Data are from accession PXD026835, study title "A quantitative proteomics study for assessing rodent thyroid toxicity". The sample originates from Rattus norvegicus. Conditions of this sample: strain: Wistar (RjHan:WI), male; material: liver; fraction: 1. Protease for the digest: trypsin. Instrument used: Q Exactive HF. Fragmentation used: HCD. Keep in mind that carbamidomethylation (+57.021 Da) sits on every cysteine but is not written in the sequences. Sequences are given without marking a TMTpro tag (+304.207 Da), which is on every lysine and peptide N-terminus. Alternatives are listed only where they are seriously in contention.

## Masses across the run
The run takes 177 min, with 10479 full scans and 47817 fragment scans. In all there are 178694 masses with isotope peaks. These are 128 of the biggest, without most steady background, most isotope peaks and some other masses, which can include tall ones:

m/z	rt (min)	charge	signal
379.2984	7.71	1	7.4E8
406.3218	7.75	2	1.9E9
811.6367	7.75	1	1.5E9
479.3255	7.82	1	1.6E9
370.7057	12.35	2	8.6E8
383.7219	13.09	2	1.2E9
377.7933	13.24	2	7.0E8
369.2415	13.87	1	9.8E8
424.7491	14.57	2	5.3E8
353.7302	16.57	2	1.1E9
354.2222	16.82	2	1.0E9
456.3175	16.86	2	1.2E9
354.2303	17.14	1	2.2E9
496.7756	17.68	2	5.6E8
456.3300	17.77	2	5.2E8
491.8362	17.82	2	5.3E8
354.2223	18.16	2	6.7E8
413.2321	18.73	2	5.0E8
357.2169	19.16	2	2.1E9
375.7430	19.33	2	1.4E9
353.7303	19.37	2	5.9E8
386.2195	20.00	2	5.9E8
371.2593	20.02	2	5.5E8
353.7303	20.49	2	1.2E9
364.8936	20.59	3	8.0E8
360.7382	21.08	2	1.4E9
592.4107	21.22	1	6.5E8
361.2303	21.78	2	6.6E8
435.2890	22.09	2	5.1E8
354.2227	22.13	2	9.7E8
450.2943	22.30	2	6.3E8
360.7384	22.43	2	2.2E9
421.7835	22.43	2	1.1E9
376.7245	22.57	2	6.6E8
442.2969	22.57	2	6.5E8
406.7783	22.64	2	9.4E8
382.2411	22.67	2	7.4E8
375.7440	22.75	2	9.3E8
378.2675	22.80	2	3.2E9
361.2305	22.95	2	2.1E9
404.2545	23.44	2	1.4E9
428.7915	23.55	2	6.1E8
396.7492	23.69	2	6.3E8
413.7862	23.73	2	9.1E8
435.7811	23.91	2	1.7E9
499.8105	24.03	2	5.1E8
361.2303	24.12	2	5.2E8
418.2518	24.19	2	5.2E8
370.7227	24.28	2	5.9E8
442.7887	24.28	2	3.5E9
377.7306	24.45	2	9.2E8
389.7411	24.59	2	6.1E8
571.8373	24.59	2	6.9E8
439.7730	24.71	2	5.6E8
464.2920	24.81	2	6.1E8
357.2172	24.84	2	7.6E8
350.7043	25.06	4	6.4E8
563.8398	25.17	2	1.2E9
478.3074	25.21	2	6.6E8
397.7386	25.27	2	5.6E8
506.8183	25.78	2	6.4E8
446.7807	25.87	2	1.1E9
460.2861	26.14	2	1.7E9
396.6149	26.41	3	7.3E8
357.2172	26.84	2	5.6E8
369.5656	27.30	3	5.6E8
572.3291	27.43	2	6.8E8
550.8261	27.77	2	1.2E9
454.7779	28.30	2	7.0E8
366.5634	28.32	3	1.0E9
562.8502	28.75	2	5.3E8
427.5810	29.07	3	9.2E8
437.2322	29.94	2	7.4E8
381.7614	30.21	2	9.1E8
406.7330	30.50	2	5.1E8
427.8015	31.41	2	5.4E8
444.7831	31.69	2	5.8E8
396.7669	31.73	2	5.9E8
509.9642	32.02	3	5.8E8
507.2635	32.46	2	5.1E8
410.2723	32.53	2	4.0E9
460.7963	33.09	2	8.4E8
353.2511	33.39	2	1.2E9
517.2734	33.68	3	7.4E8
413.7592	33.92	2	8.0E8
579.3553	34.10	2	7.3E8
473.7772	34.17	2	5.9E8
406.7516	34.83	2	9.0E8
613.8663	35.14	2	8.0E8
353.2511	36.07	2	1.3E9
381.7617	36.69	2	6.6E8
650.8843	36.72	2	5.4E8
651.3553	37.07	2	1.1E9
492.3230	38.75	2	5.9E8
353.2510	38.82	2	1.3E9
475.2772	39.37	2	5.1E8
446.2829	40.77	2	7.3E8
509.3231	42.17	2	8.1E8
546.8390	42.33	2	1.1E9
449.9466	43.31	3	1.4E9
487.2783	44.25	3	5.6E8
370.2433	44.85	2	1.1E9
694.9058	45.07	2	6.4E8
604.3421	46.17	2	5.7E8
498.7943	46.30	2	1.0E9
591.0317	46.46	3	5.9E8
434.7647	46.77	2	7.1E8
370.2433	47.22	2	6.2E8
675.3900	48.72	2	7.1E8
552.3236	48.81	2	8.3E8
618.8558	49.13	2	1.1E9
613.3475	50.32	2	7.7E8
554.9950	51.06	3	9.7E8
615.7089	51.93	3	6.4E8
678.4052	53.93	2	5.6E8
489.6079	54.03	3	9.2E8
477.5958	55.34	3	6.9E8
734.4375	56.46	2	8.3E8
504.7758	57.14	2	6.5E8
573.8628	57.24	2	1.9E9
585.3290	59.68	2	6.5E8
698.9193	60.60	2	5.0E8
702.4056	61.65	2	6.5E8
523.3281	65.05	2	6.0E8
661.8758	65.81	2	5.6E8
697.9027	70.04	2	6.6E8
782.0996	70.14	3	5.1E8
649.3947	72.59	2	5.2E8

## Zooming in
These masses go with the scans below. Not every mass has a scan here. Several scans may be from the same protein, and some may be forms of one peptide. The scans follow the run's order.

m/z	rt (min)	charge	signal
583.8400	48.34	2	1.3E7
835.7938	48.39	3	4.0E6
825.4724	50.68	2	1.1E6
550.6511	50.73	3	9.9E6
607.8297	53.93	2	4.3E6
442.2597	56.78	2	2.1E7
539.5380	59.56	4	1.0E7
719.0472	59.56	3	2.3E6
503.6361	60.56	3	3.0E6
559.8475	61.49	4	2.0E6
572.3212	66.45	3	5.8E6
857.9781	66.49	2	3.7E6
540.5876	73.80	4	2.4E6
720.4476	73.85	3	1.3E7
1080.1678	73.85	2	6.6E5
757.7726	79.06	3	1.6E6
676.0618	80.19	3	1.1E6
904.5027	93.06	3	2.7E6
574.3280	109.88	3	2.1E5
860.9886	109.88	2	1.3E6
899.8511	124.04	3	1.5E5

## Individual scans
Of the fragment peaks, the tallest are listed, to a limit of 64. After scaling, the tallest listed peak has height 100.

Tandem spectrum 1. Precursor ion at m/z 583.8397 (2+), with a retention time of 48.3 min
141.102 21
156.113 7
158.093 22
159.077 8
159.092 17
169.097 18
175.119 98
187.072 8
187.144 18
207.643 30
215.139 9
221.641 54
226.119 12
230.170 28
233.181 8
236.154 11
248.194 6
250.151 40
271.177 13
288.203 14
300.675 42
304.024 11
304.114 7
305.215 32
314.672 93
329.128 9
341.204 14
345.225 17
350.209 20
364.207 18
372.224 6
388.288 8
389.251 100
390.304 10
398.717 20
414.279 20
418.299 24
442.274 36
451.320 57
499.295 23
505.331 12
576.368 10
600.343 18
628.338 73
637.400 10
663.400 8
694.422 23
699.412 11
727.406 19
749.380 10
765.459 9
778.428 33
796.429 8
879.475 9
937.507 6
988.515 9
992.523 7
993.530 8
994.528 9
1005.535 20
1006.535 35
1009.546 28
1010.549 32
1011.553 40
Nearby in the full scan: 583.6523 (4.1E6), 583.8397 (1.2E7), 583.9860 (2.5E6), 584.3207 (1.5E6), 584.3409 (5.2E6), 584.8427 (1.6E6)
Identified fragments: {"y(1)-NH3": 158.09, "y(1)": 175.12, "y(2)-NH3": 271.18, "y(2)": 288.20, "int SDT": 304.11, "intact tag": 305.22, "y(3)-NH3": 372.22, "y(3)": 389.25, "a(1)": 390.30, "b(1)": 418.30, "b(2)": 505.33, "b(3)": 576.37, "b(4)": 663.40, "y(7)": 749.38, "b(5)": 778.43, "b(6)": 879.48}
Best hit: LSASDTLR
Match confidence: 99%
Alternatives: nothing close
From: Alpha-ketoglutarate dehydrogenase subunit 4 (Kgd4, A0A8I6GIV1)

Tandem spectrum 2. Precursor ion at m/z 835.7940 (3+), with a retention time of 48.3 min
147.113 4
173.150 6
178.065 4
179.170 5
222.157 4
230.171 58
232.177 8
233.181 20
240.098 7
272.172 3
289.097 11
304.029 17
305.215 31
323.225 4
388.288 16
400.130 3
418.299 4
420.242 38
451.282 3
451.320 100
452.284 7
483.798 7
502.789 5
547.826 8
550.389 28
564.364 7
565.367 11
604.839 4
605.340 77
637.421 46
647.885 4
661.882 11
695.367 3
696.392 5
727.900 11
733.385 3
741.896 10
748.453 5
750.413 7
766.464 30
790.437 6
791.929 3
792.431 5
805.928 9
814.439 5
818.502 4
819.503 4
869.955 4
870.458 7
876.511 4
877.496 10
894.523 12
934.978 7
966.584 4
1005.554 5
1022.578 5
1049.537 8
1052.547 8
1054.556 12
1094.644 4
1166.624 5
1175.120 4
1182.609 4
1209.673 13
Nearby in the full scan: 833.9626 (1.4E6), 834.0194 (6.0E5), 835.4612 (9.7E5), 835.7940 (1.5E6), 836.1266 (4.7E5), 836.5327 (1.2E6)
Identified fragments: {"int CQ": 289.10, "intact tag": 305.22, "b(1)": 420.24, "y(1)": 451.32, "b(3) 2+": 483.80, "y(6)-H2O 2+": 502.79, "b(4) 2+": 547.83, "y(2)": 550.39, "b(5) 2+": 605.34, "y(3)": 637.42, "b(6) 2+": 661.88, "b(7)-NH3 2+": 733.39, "b(7) 2+": 741.90, "y(4)-H2O": 748.45, "y(4)": 766.46, "int KNQD": 790.44, "b(8) 2+": 805.93, "b(9) 2+": 869.96, "b(9) 2+ 13C": 870.46, "y(5)-H2O": 876.51, "y(5)-NH3": 877.50, "y(5)": 894.52, "b(3)": 966.58, "y(6)-NH3": 1005.55, "y(6)": 1022.58, "b(4)": 1094.64, "y(7)": 1182.61, "b(5)": 1209.67}
Best hit: DKNQDLCQQESVK selected as M+1
Match confidence: 99%
Alternatives: nothing close
From: Protein disulfide-isomerase A5 (Pdia5, Q5I0H9)

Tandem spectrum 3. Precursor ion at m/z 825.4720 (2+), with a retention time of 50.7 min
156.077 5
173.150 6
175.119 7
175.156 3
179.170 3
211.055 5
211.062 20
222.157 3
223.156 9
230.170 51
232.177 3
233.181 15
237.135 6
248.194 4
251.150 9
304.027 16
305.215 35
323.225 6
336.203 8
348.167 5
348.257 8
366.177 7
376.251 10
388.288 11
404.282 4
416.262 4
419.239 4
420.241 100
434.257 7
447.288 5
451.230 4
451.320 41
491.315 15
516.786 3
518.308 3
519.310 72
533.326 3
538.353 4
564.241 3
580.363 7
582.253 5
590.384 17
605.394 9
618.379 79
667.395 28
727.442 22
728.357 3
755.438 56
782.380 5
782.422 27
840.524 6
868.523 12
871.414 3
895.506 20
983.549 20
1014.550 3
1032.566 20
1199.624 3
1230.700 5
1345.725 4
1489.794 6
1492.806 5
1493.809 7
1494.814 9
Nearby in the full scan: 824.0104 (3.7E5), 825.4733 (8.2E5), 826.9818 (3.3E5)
Identified fragments: {"int HI-CO": 223.16, "int VH": 237.14, "int HI": 251.15, "intact tag": 305.22, "int VVH": 336.20, "int HID": 366.18, "b(1)": 420.24, "y(1)": 451.32, "a(2)": 491.32, "y(6) 2+": 516.79, "b(2)": 519.31, "y(2)": 580.36, "a(3)": 590.38, "b(3)": 618.38, "y(3)": 667.40, "a(4)": 727.44, "b(4)": 755.44, "y(4)": 782.42, "a(5)": 840.52, "b(5)": 868.52, "y(5)": 895.51, "b(6)": 983.55, "y(6)-H2O": 1014.55, "y(6)": 1032.57, "b(8)": 1199.62, "y(8)": 1230.70}
Best hit: DVVHIDSEK
Match confidence: 99%
Alternatives: nothing close
From: Protein disulfide-isomerase A5 (Pdia5, Q5I0H9)

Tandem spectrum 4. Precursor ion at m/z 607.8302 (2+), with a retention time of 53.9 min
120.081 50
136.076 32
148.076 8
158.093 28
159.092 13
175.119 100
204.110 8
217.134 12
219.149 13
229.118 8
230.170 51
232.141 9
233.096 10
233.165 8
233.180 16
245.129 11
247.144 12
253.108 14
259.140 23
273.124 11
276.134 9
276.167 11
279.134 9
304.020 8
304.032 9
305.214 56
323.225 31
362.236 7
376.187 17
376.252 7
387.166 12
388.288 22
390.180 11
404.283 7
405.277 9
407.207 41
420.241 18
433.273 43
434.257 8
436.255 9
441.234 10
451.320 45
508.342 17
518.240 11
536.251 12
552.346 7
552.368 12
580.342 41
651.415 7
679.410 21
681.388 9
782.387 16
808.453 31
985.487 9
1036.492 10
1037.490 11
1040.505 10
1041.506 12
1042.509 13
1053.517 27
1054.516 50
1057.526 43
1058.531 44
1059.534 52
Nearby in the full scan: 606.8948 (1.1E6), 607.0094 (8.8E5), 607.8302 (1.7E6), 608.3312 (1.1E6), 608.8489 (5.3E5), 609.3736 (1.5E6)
Identified fragments: {"imm. F": 120.08, "y(1)-NH3": 158.09, "y(1)": 175.12, "y(2)-NH3": 259.14, "y(2)": 276.17, "intact tag": 305.21, "int FVE": 376.19, "y(3)-NH3": 390.18, "a(1)": 405.28, "y(3)": 407.21, "b(1)": 433.27, "y(4)-H2O": 518.24, "y(4)": 536.25, "a(2)": 552.35, "b(2)": 580.34, "a(3)": 651.42, "b(3)": 679.41, "y(6)": 782.39, "b(4)": 808.45}
Best hit: QFVEMTR
Match confidence: 99%
Alternatives: nothing close
From: Coatomer subunit delta (Arcn1, Q66H80)

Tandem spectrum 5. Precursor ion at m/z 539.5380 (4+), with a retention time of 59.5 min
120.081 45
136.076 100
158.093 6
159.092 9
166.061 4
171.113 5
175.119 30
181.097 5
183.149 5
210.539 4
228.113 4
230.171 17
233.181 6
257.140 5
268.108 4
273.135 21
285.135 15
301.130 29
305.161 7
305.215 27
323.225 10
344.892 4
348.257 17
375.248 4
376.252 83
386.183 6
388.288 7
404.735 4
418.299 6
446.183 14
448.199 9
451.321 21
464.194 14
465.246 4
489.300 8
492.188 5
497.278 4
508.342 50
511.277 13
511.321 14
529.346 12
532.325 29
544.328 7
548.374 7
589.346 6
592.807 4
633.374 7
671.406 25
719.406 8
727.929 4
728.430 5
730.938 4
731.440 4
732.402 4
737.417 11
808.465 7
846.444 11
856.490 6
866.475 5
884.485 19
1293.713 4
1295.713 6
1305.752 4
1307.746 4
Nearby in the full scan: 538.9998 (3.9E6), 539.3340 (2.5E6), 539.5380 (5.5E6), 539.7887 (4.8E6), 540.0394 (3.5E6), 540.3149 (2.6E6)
Identified fragments: {"imm. F": 120.08, "imm. Y": 136.08, "int FH-CO": 257.14, "int HY-CO": 273.14, "int FH": 285.14, "int HY": 301.13, "intact tag": 305.22, "a(1)": 348.26, "b(1)": 376.25, "int TFH": 386.18, "y(4) 2+": 404.74, "int FHY": 448.20, "y(1)": 451.32, "int HYY": 464.19, "y(2)": 508.34, "b(6) 2+": 511.28, "a(2)": 511.32, "b(7) 2+": 592.81, "y(3)": 671.41, "b(4)-H2O": 719.41, "b(4)": 737.42, "y(4)": 808.47, "a(5)": 856.49, "b(5)-H2O": 866.48, "b(5)": 884.49}
Best hit: AYPTFHYYHYGK
Match confidence: 99%
Alternatives: nothing close
From: Protein disulfide-isomerase A5 (Pdia5, Q5I0H9)

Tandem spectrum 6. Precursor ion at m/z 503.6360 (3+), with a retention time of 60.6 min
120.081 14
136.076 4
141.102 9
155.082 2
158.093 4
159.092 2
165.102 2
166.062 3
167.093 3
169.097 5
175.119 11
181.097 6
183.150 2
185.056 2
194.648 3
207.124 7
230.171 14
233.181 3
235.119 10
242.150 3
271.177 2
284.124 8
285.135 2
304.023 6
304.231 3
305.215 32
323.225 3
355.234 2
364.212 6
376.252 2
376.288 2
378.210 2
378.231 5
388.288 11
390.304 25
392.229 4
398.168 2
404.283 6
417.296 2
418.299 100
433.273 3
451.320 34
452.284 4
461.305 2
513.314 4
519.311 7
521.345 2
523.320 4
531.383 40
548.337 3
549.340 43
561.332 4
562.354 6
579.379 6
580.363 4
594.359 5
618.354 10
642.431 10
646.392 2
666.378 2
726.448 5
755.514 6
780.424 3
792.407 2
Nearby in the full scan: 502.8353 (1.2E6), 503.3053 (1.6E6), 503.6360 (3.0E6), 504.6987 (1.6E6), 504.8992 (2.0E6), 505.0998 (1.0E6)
Identified fragments: {"imm. F": 120.08, "int PH-CO": 207.12, "int PH": 235.12, "int HF": 285.14, "intact tag": 305.22, "a(1)": 390.30, "b(4) 2+": 392.23, "b(1)": 418.30, "y(1)": 451.32, "a(2)": 521.35, "b(2)": 549.34, "y(2)-NH3": 562.35, "y(2)": 579.38, "b(3)": 646.39, "y(3)": 726.45}
Best hit: IMPHFQK
Match confidence: 99%
Alternatives: nothing close
From: Protein disulfide-isomerase A5 (Pdia5, Q5I0H9)

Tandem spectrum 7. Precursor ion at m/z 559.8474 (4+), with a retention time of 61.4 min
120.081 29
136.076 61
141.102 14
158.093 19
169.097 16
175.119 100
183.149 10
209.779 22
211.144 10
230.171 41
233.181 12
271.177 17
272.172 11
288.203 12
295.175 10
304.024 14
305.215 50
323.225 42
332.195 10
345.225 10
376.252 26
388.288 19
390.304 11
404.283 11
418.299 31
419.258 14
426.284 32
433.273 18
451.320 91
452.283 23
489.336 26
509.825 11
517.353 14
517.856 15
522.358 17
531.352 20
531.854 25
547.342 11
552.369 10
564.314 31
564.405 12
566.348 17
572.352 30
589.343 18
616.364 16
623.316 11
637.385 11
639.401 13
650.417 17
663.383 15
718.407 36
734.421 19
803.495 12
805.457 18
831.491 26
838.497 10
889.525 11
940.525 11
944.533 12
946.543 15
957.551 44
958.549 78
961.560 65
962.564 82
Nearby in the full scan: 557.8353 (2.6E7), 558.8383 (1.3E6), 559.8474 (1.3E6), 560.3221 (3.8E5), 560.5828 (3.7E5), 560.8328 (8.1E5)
Identified fragments: no ion series assigned
Best hit: none found

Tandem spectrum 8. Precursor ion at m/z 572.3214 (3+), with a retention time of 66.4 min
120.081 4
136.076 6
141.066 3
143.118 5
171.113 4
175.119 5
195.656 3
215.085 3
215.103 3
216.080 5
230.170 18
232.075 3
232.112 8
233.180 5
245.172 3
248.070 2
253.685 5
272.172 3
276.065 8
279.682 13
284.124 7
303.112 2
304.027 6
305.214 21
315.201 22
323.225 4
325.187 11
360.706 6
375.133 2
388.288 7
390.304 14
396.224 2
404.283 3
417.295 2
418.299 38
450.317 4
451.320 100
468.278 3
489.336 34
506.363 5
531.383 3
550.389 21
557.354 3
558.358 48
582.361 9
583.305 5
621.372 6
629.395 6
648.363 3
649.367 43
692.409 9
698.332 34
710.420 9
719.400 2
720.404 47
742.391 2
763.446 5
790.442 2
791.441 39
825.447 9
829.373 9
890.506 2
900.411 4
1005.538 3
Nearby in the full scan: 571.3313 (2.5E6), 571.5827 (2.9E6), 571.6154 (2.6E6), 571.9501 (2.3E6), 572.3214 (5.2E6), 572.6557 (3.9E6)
Identified fragments: {"int AV-CO": 143.12, "int AV": 171.11, "int VD": 215.10, "int AC": 232.08, "int DC-CO": 248.07, "int DC": 276.07, "int ACA": 303.11, "intact tag": 305.21, "int VDC": 375.13, "a(1)": 390.30, "b(1)": 418.30, "y(1)": 451.32, "b(2)": 489.34, "y(2)": 550.39, "a(3)": 621.37, "b(3)": 649.37, "y(3)-H2O": 692.41, "y(3)": 710.42, "b(4)": 720.40, "a(5)": 763.45, "b(5)": 791.44, "y(4)": 825.45, "b(6)": 890.51, "b(7)": 1005.54}
Best hit: IACAAVDCVK
Match confidence: 99%
Alternatives: nothing close
From: Protein disulfide-isomerase A5 (Pdia5, Q5I0H9)

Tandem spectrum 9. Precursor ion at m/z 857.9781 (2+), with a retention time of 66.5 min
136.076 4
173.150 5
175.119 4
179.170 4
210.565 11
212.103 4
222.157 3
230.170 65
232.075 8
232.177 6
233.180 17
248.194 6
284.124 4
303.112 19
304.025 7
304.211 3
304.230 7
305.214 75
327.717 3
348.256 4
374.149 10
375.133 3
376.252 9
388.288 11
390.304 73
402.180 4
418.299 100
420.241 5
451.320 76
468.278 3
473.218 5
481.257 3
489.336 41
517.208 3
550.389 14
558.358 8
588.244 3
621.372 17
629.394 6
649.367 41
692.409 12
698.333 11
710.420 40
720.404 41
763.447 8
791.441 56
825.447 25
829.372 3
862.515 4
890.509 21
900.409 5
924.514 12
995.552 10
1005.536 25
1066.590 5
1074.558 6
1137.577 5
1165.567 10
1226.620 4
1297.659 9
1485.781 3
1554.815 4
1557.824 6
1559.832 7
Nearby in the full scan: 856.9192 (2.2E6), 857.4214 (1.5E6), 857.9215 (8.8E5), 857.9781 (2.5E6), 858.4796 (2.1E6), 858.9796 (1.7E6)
The same neutral mass as scan 8, at another charge and at about the same time. Shared peaks include that scan's b(4), b(5), b(6), b(7), y(1), y(2), y(3) and y(4).
Identified fragments: {"int AC": 232.08, "int ACA": 303.11, "intact tag": 305.21, "int ACAA": 374.15, "int VDC": 375.13, "a(1)": 390.30, "int CAAV": 402.18, "b(1)": 418.30, "y(1)": 451.32, "b(2)": 489.34, "y(2)": 550.39, "a(3)": 621.37, "b(3)": 649.37, "y(3)-H2O": 692.41, "y(3)": 710.42, "b(4)": 720.40, "a(5)": 763.45, "b(5)": 791.44, "y(4)": 825.45, "a(6)": 862.52, "b(6)": 890.51, "y(5)": 924.51, "y(6)": 995.55, "b(7)": 1005.54, "y(7)": 1066.59, "a(8)": 1137.58, "b(8)": 1165.57, "y(8)": 1226.62, "y(9)": 1297.66}
Best hit: IACAAVDCVK
Match confidence: 99%
Alternatives: nothing close
From: Protein disulfide-isomerase A5 (Pdia5, Q5I0H9)

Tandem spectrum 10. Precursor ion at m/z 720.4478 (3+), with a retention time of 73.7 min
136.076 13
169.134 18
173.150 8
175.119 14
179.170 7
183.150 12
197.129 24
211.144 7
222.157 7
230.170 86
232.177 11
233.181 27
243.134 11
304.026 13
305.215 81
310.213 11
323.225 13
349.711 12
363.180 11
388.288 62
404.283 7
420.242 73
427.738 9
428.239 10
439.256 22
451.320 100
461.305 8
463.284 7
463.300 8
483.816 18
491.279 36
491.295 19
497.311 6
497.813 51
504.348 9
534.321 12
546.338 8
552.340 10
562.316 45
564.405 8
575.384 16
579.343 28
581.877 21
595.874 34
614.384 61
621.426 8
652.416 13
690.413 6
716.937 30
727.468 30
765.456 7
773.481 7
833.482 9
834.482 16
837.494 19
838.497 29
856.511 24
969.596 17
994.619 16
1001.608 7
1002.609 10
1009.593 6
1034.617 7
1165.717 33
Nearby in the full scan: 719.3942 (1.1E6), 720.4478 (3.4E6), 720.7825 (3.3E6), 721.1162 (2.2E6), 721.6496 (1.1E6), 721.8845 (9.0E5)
Identified fragments: {"imm. Y": 136.08, "int PV-CO": 169.13, "int PV": 197.13, "int IE": 243.13, "intact tag": 305.22, "int PVI": 310.21, "b(1)": 420.24, "int PVIE": 439.26, "y(1)": 451.32, "a(2)": 463.28, "b(2)": 491.28, "b(4) 2+": 497.81, "int AK": 504.35, "a(3)": 534.32, "b(5) 2+": 546.34, "int PVIEL": 552.34, "b(3)": 562.32, "int AAK": 575.38, "b(6) 2+": 595.87, "y(2)": 614.38, "b(7) 2+": 652.42, "b(8) 2+": 716.94, "y(3)": 727.47, "b(9) 2+": 773.48, "y(4)-H2O": 838.50, "y(4)": 856.51, "y(5)": 969.60, "b(4)": 994.62, "y(7)": 1165.72}
Best hit: DAAKPVIELYK
Match confidence: 99%
Alternatives: nothing close
From: Adenylate kinase 4, mitochondrial (Ak4, Q9WUS0)

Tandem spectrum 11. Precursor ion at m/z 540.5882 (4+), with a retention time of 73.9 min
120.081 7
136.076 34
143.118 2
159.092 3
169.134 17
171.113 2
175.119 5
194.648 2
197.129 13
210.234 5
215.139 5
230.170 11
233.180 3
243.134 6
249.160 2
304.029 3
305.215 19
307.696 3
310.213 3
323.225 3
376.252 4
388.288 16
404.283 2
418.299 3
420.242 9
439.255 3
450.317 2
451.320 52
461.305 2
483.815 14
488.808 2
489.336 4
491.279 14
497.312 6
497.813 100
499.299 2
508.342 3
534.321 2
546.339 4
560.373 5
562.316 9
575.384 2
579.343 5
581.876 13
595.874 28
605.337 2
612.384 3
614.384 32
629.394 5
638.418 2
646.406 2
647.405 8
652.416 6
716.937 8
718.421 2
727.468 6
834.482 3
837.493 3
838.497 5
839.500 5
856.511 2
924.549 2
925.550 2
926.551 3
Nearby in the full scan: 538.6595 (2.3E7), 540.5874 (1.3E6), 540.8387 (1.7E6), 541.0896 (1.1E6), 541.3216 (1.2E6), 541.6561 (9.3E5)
The same neutral mass as scan 10, in a different charge state and at about the same time. Recurring here: scan 10's b(5) 2+, b(6) 2+, b(7) 2+, b(8) 2+, y(1), y(2), y(3) and y(4).
Identified fragments: {"imm. Y": 136.08, "int PV-CO": 169.13, "int PV": 197.13, "int IE-CO": 215.14, "int IE": 243.13, "intact tag": 305.22, "y(2) 2+": 307.70, "int PVI": 310.21, "b(1)": 420.24, "int PVIE": 439.26, "y(1)": 451.32, "b(4)-H2O 2+": 488.81, "b(2)": 491.28, "b(4) 2+": 497.81, "a(3)": 534.32, "b(5) 2+": 546.34, "b(3)": 562.32, "int AAK": 575.38, "b(6) 2+": 595.87, "y(2)": 614.38, "b(7) 2+": 652.42, "b(8) 2+": 716.94, "y(3)": 727.47, "y(4)-H2O": 838.50, "y(4)-H2O 13C": 839.50, "y(4)": 856.51}
Best hit: DAAKPVIELYK
Match confidence: 99%
Alternatives: nothing close
From: Adenylate kinase 4, mitochondrial (Ak4, Q9WUS0)

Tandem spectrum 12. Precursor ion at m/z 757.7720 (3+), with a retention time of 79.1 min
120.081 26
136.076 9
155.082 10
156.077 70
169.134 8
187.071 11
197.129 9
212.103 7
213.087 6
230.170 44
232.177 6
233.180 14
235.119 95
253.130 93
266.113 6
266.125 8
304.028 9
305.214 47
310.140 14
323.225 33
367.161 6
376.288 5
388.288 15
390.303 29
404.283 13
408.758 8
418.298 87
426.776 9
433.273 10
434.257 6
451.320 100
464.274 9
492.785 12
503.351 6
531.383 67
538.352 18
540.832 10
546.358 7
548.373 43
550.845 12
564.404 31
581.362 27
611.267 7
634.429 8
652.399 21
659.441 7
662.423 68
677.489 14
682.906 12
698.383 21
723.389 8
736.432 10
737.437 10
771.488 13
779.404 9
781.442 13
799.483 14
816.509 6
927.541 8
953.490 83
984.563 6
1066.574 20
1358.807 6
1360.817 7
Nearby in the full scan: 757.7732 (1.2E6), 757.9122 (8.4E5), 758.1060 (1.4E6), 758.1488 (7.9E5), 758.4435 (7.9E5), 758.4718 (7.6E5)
Identified fragments: {"intact tag": 305.21, "int PPD": 310.14, "int GPPD": 367.16, "a(1)": 390.30, "b(1)": 418.30, "y(1)": 451.32, "b(5) 2+": 464.27, "b(6) 2+": 492.79, "b(2)": 531.38, "y(2)": 564.40, "int PPDTAE": 611.27, "a(3)": 634.43, "b(3)": 662.42, "y(3)": 677.49, "a(4)": 771.49, "b(4)": 799.48, "b(5)": 927.54, "b(6)": 984.56}
Best hit: LLMHQGPPDTAELIK
Match confidence: 99%
Alternatives: nothing close
From: Alpha-ketoglutarate dehydrogenase subunit 4 (Kgd4, A0A8I6GIV1)

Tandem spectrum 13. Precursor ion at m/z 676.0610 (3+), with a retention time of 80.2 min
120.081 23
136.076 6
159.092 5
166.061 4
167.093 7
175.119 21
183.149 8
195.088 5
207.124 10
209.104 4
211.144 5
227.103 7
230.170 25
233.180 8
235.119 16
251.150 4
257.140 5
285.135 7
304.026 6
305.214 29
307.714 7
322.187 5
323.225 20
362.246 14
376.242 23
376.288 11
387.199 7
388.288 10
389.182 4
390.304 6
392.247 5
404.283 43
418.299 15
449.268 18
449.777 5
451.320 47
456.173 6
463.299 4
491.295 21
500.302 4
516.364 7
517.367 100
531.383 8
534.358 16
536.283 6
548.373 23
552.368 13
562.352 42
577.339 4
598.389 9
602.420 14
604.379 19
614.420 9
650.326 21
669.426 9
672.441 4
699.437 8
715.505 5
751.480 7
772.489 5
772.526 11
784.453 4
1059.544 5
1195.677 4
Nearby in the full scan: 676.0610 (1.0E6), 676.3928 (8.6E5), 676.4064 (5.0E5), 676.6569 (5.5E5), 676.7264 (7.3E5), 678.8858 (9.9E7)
Identified fragments: {"imm. F": 120.08, "intact tag": 305.21, "b(4) 2+": 376.24, "a(1)": 376.29, "b(1)": 404.28, "b(5) 2+": 449.78, "y(1)": 451.32, "b(6)-H2O 2+": 491.30, "b(6) 2+": 500.30, "b(2)": 517.37, "b(8)-H2O 2+": 577.34, "y(2)": 598.39, "b(3)": 614.42, "y(3)": 669.43, "b(4)": 751.48, "y(4)": 784.45}
Best hit: VIPHFTATADAFK
Match confidence: 99%
Alternatives: nothing close
From: Protein disulfide-isomerase A5 (Pdia5, Q5I0H9)

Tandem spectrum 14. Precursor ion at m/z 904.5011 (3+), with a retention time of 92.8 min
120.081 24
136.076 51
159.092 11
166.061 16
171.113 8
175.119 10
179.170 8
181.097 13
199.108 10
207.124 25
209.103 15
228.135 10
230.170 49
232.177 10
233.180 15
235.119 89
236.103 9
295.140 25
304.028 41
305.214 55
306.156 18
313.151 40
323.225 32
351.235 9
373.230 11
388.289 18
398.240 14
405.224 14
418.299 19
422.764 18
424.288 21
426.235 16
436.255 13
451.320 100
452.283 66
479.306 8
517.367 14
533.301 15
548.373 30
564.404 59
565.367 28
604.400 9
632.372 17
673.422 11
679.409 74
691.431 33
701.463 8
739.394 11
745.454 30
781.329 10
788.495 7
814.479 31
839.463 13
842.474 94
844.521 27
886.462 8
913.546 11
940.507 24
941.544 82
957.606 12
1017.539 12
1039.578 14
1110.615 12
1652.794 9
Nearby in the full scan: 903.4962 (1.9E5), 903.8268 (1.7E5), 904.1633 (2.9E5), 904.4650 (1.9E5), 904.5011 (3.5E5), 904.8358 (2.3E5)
Identified fragments: {"imm. Y": 136.08, "intact tag": 305.21, "y(3) 2+": 351.24, "y(1)": 451.32, "b(2)": 533.30, "y(2)": 564.40, "b(3)": 632.37, "y(3)": 701.46, "b(4)": 745.45, "y(4)": 788.50, "b(5)": 844.52, "b(6)": 957.61}
Best hit: NNVLVLYSESEVAAESHLK selected as M+1
Match confidence: 99%
Alternatives: nothing close
From: Protein disulfide-isomerase A5 (Pdia5, Q5I0H9)

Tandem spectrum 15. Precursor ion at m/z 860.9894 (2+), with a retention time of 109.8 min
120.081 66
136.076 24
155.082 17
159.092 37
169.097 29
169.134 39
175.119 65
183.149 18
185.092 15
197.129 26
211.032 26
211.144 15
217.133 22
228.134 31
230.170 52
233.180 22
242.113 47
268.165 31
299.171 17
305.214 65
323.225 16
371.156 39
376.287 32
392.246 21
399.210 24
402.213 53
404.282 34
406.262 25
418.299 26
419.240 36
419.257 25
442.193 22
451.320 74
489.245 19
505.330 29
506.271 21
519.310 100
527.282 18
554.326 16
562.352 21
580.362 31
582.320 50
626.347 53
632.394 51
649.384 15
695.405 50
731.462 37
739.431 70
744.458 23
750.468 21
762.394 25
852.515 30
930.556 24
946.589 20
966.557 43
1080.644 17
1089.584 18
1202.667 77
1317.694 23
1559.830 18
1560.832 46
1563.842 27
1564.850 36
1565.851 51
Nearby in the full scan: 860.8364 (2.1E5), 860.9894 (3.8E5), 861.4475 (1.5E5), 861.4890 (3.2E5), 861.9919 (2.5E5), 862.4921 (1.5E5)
Identified fragments: {"imm. F": 120.08, "imm. W": 159.09, "y(1)": 175.12, "int VQA": 299.17, "intact tag": 305.21, "a(1)": 376.29, "y(3)-NH3": 402.21, "b(1)": 404.28, "y(3)": 419.24, "y(4)-NH3": 489.25, "y(4)": 506.27, "b(2)": 519.31, "b(3)": 632.39, "b(4)": 731.46, "b(6)": 930.56, "y(9)": 1089.58, "y(10)": 1202.67, "y(11)": 1317.69}
Best hit: VDIVQAVWSPFR
Match confidence: 99%
Alternatives: nothing close
From: Vitamin K-dependent gamma-carboxylase (Ggcx, O88496)

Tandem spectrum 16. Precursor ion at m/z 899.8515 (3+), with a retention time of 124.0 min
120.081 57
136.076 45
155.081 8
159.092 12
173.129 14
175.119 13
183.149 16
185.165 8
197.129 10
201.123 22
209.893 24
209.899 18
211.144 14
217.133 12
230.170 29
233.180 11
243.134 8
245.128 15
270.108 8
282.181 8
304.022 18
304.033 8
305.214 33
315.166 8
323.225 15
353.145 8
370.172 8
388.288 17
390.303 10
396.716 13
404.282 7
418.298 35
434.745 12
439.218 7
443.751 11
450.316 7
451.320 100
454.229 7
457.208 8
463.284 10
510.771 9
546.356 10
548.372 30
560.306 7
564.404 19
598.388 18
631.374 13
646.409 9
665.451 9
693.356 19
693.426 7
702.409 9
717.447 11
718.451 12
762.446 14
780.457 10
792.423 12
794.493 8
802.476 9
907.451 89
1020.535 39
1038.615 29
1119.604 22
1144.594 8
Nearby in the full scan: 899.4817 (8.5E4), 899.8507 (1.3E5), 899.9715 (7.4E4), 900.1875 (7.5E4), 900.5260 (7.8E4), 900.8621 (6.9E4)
Identified fragments: {"imm. F": 120.08, "int IS-CO": 173.13, "int IP-CO": 183.15, "int IS": 201.12, "int IP": 211.14, "int PF-CO": 217.13, "int PF": 245.13, "intact tag": 305.21, "int SLN": 315.17, "a(1)": 390.30, "b(1)": 418.30, "y(1)": 451.32, "y(2)": 564.40, "y(3)": 665.45, "b(3)": 693.36, "b(4)": 792.42, "y(4)": 794.49, "b(5)": 907.45, "b(6)": 1020.54, "y(6)": 1038.62, "b(7)": 1119.60}
Best hit: ICDVDLVISLNIPFETLK
Match confidence: 99%
Alternatives: nothing close
From: Adenylate kinase 4, mitochondrial (Ak4, Q9WUS0)

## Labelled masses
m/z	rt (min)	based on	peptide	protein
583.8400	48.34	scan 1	LSASDTLR	Kgd4
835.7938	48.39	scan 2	DKNQDLCQQESVK selected as M+1	Pdia5
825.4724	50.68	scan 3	DVVHIDSEK	Pdia5
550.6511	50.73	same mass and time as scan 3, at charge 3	DVVHIDSEK	Pdia5
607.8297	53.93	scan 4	QFVEMTR	Arcn1
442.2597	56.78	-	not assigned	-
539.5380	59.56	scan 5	AYPTFHYYHYGK	Pdia5
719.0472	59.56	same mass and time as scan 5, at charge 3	AYPTFHYYHYGK	Pdia5
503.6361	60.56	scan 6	IMPHFQK	Pdia5
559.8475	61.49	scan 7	not assigned	-
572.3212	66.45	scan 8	IACAAVDCVK	Pdia5
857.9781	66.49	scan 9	IACAAVDCVK	Pdia5
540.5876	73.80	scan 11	DAAKPVIELYK	Ak4
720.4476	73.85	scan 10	DAAKPVIELYK	Ak4
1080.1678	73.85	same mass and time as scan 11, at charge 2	DAAKPVIELYK	Ak4
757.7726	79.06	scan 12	LLMHQGPPDTAELIK	Kgd4
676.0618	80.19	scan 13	VIPHFTATADAFK	Pdia5
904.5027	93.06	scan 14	NNVLVLYSESEVAAESHLK selected as M+1	Pdia5
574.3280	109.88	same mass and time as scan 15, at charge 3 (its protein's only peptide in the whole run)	VDIVQAVWSPFR	Ggcx (rests on one peptide)
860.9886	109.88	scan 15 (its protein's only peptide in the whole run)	VDIVQAVWSPFR	Ggcx (rests on one peptide)
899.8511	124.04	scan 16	ICDVDLVISLNIPFETLK	Ak4

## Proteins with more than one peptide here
- Scans 1 and 12: 2 peptides of Alpha-ketoglutarate dehydrogenase subunit 4 (Kgd4, A0A8I6GIV1). These scans cover residues 101-108 and 131-145 of its 170 residues.
- Scans 2, 3, 5, 6, 8, 9, 13 and 14: 7 peptides of Protein disulfide-isomerase A5 (Pdia5, Q5I0H9). These scans cover residues 45-63, 150-158, 186-192, 430-442 and 447-481 of its 517 residues.
- Scans 10, 11 and 16: 2 peptides of Adenylate kinase 4, mitochondrial (Ak4, Q9WUS0). These scans cover residues 103-120 and 176-186 of its 223 residues.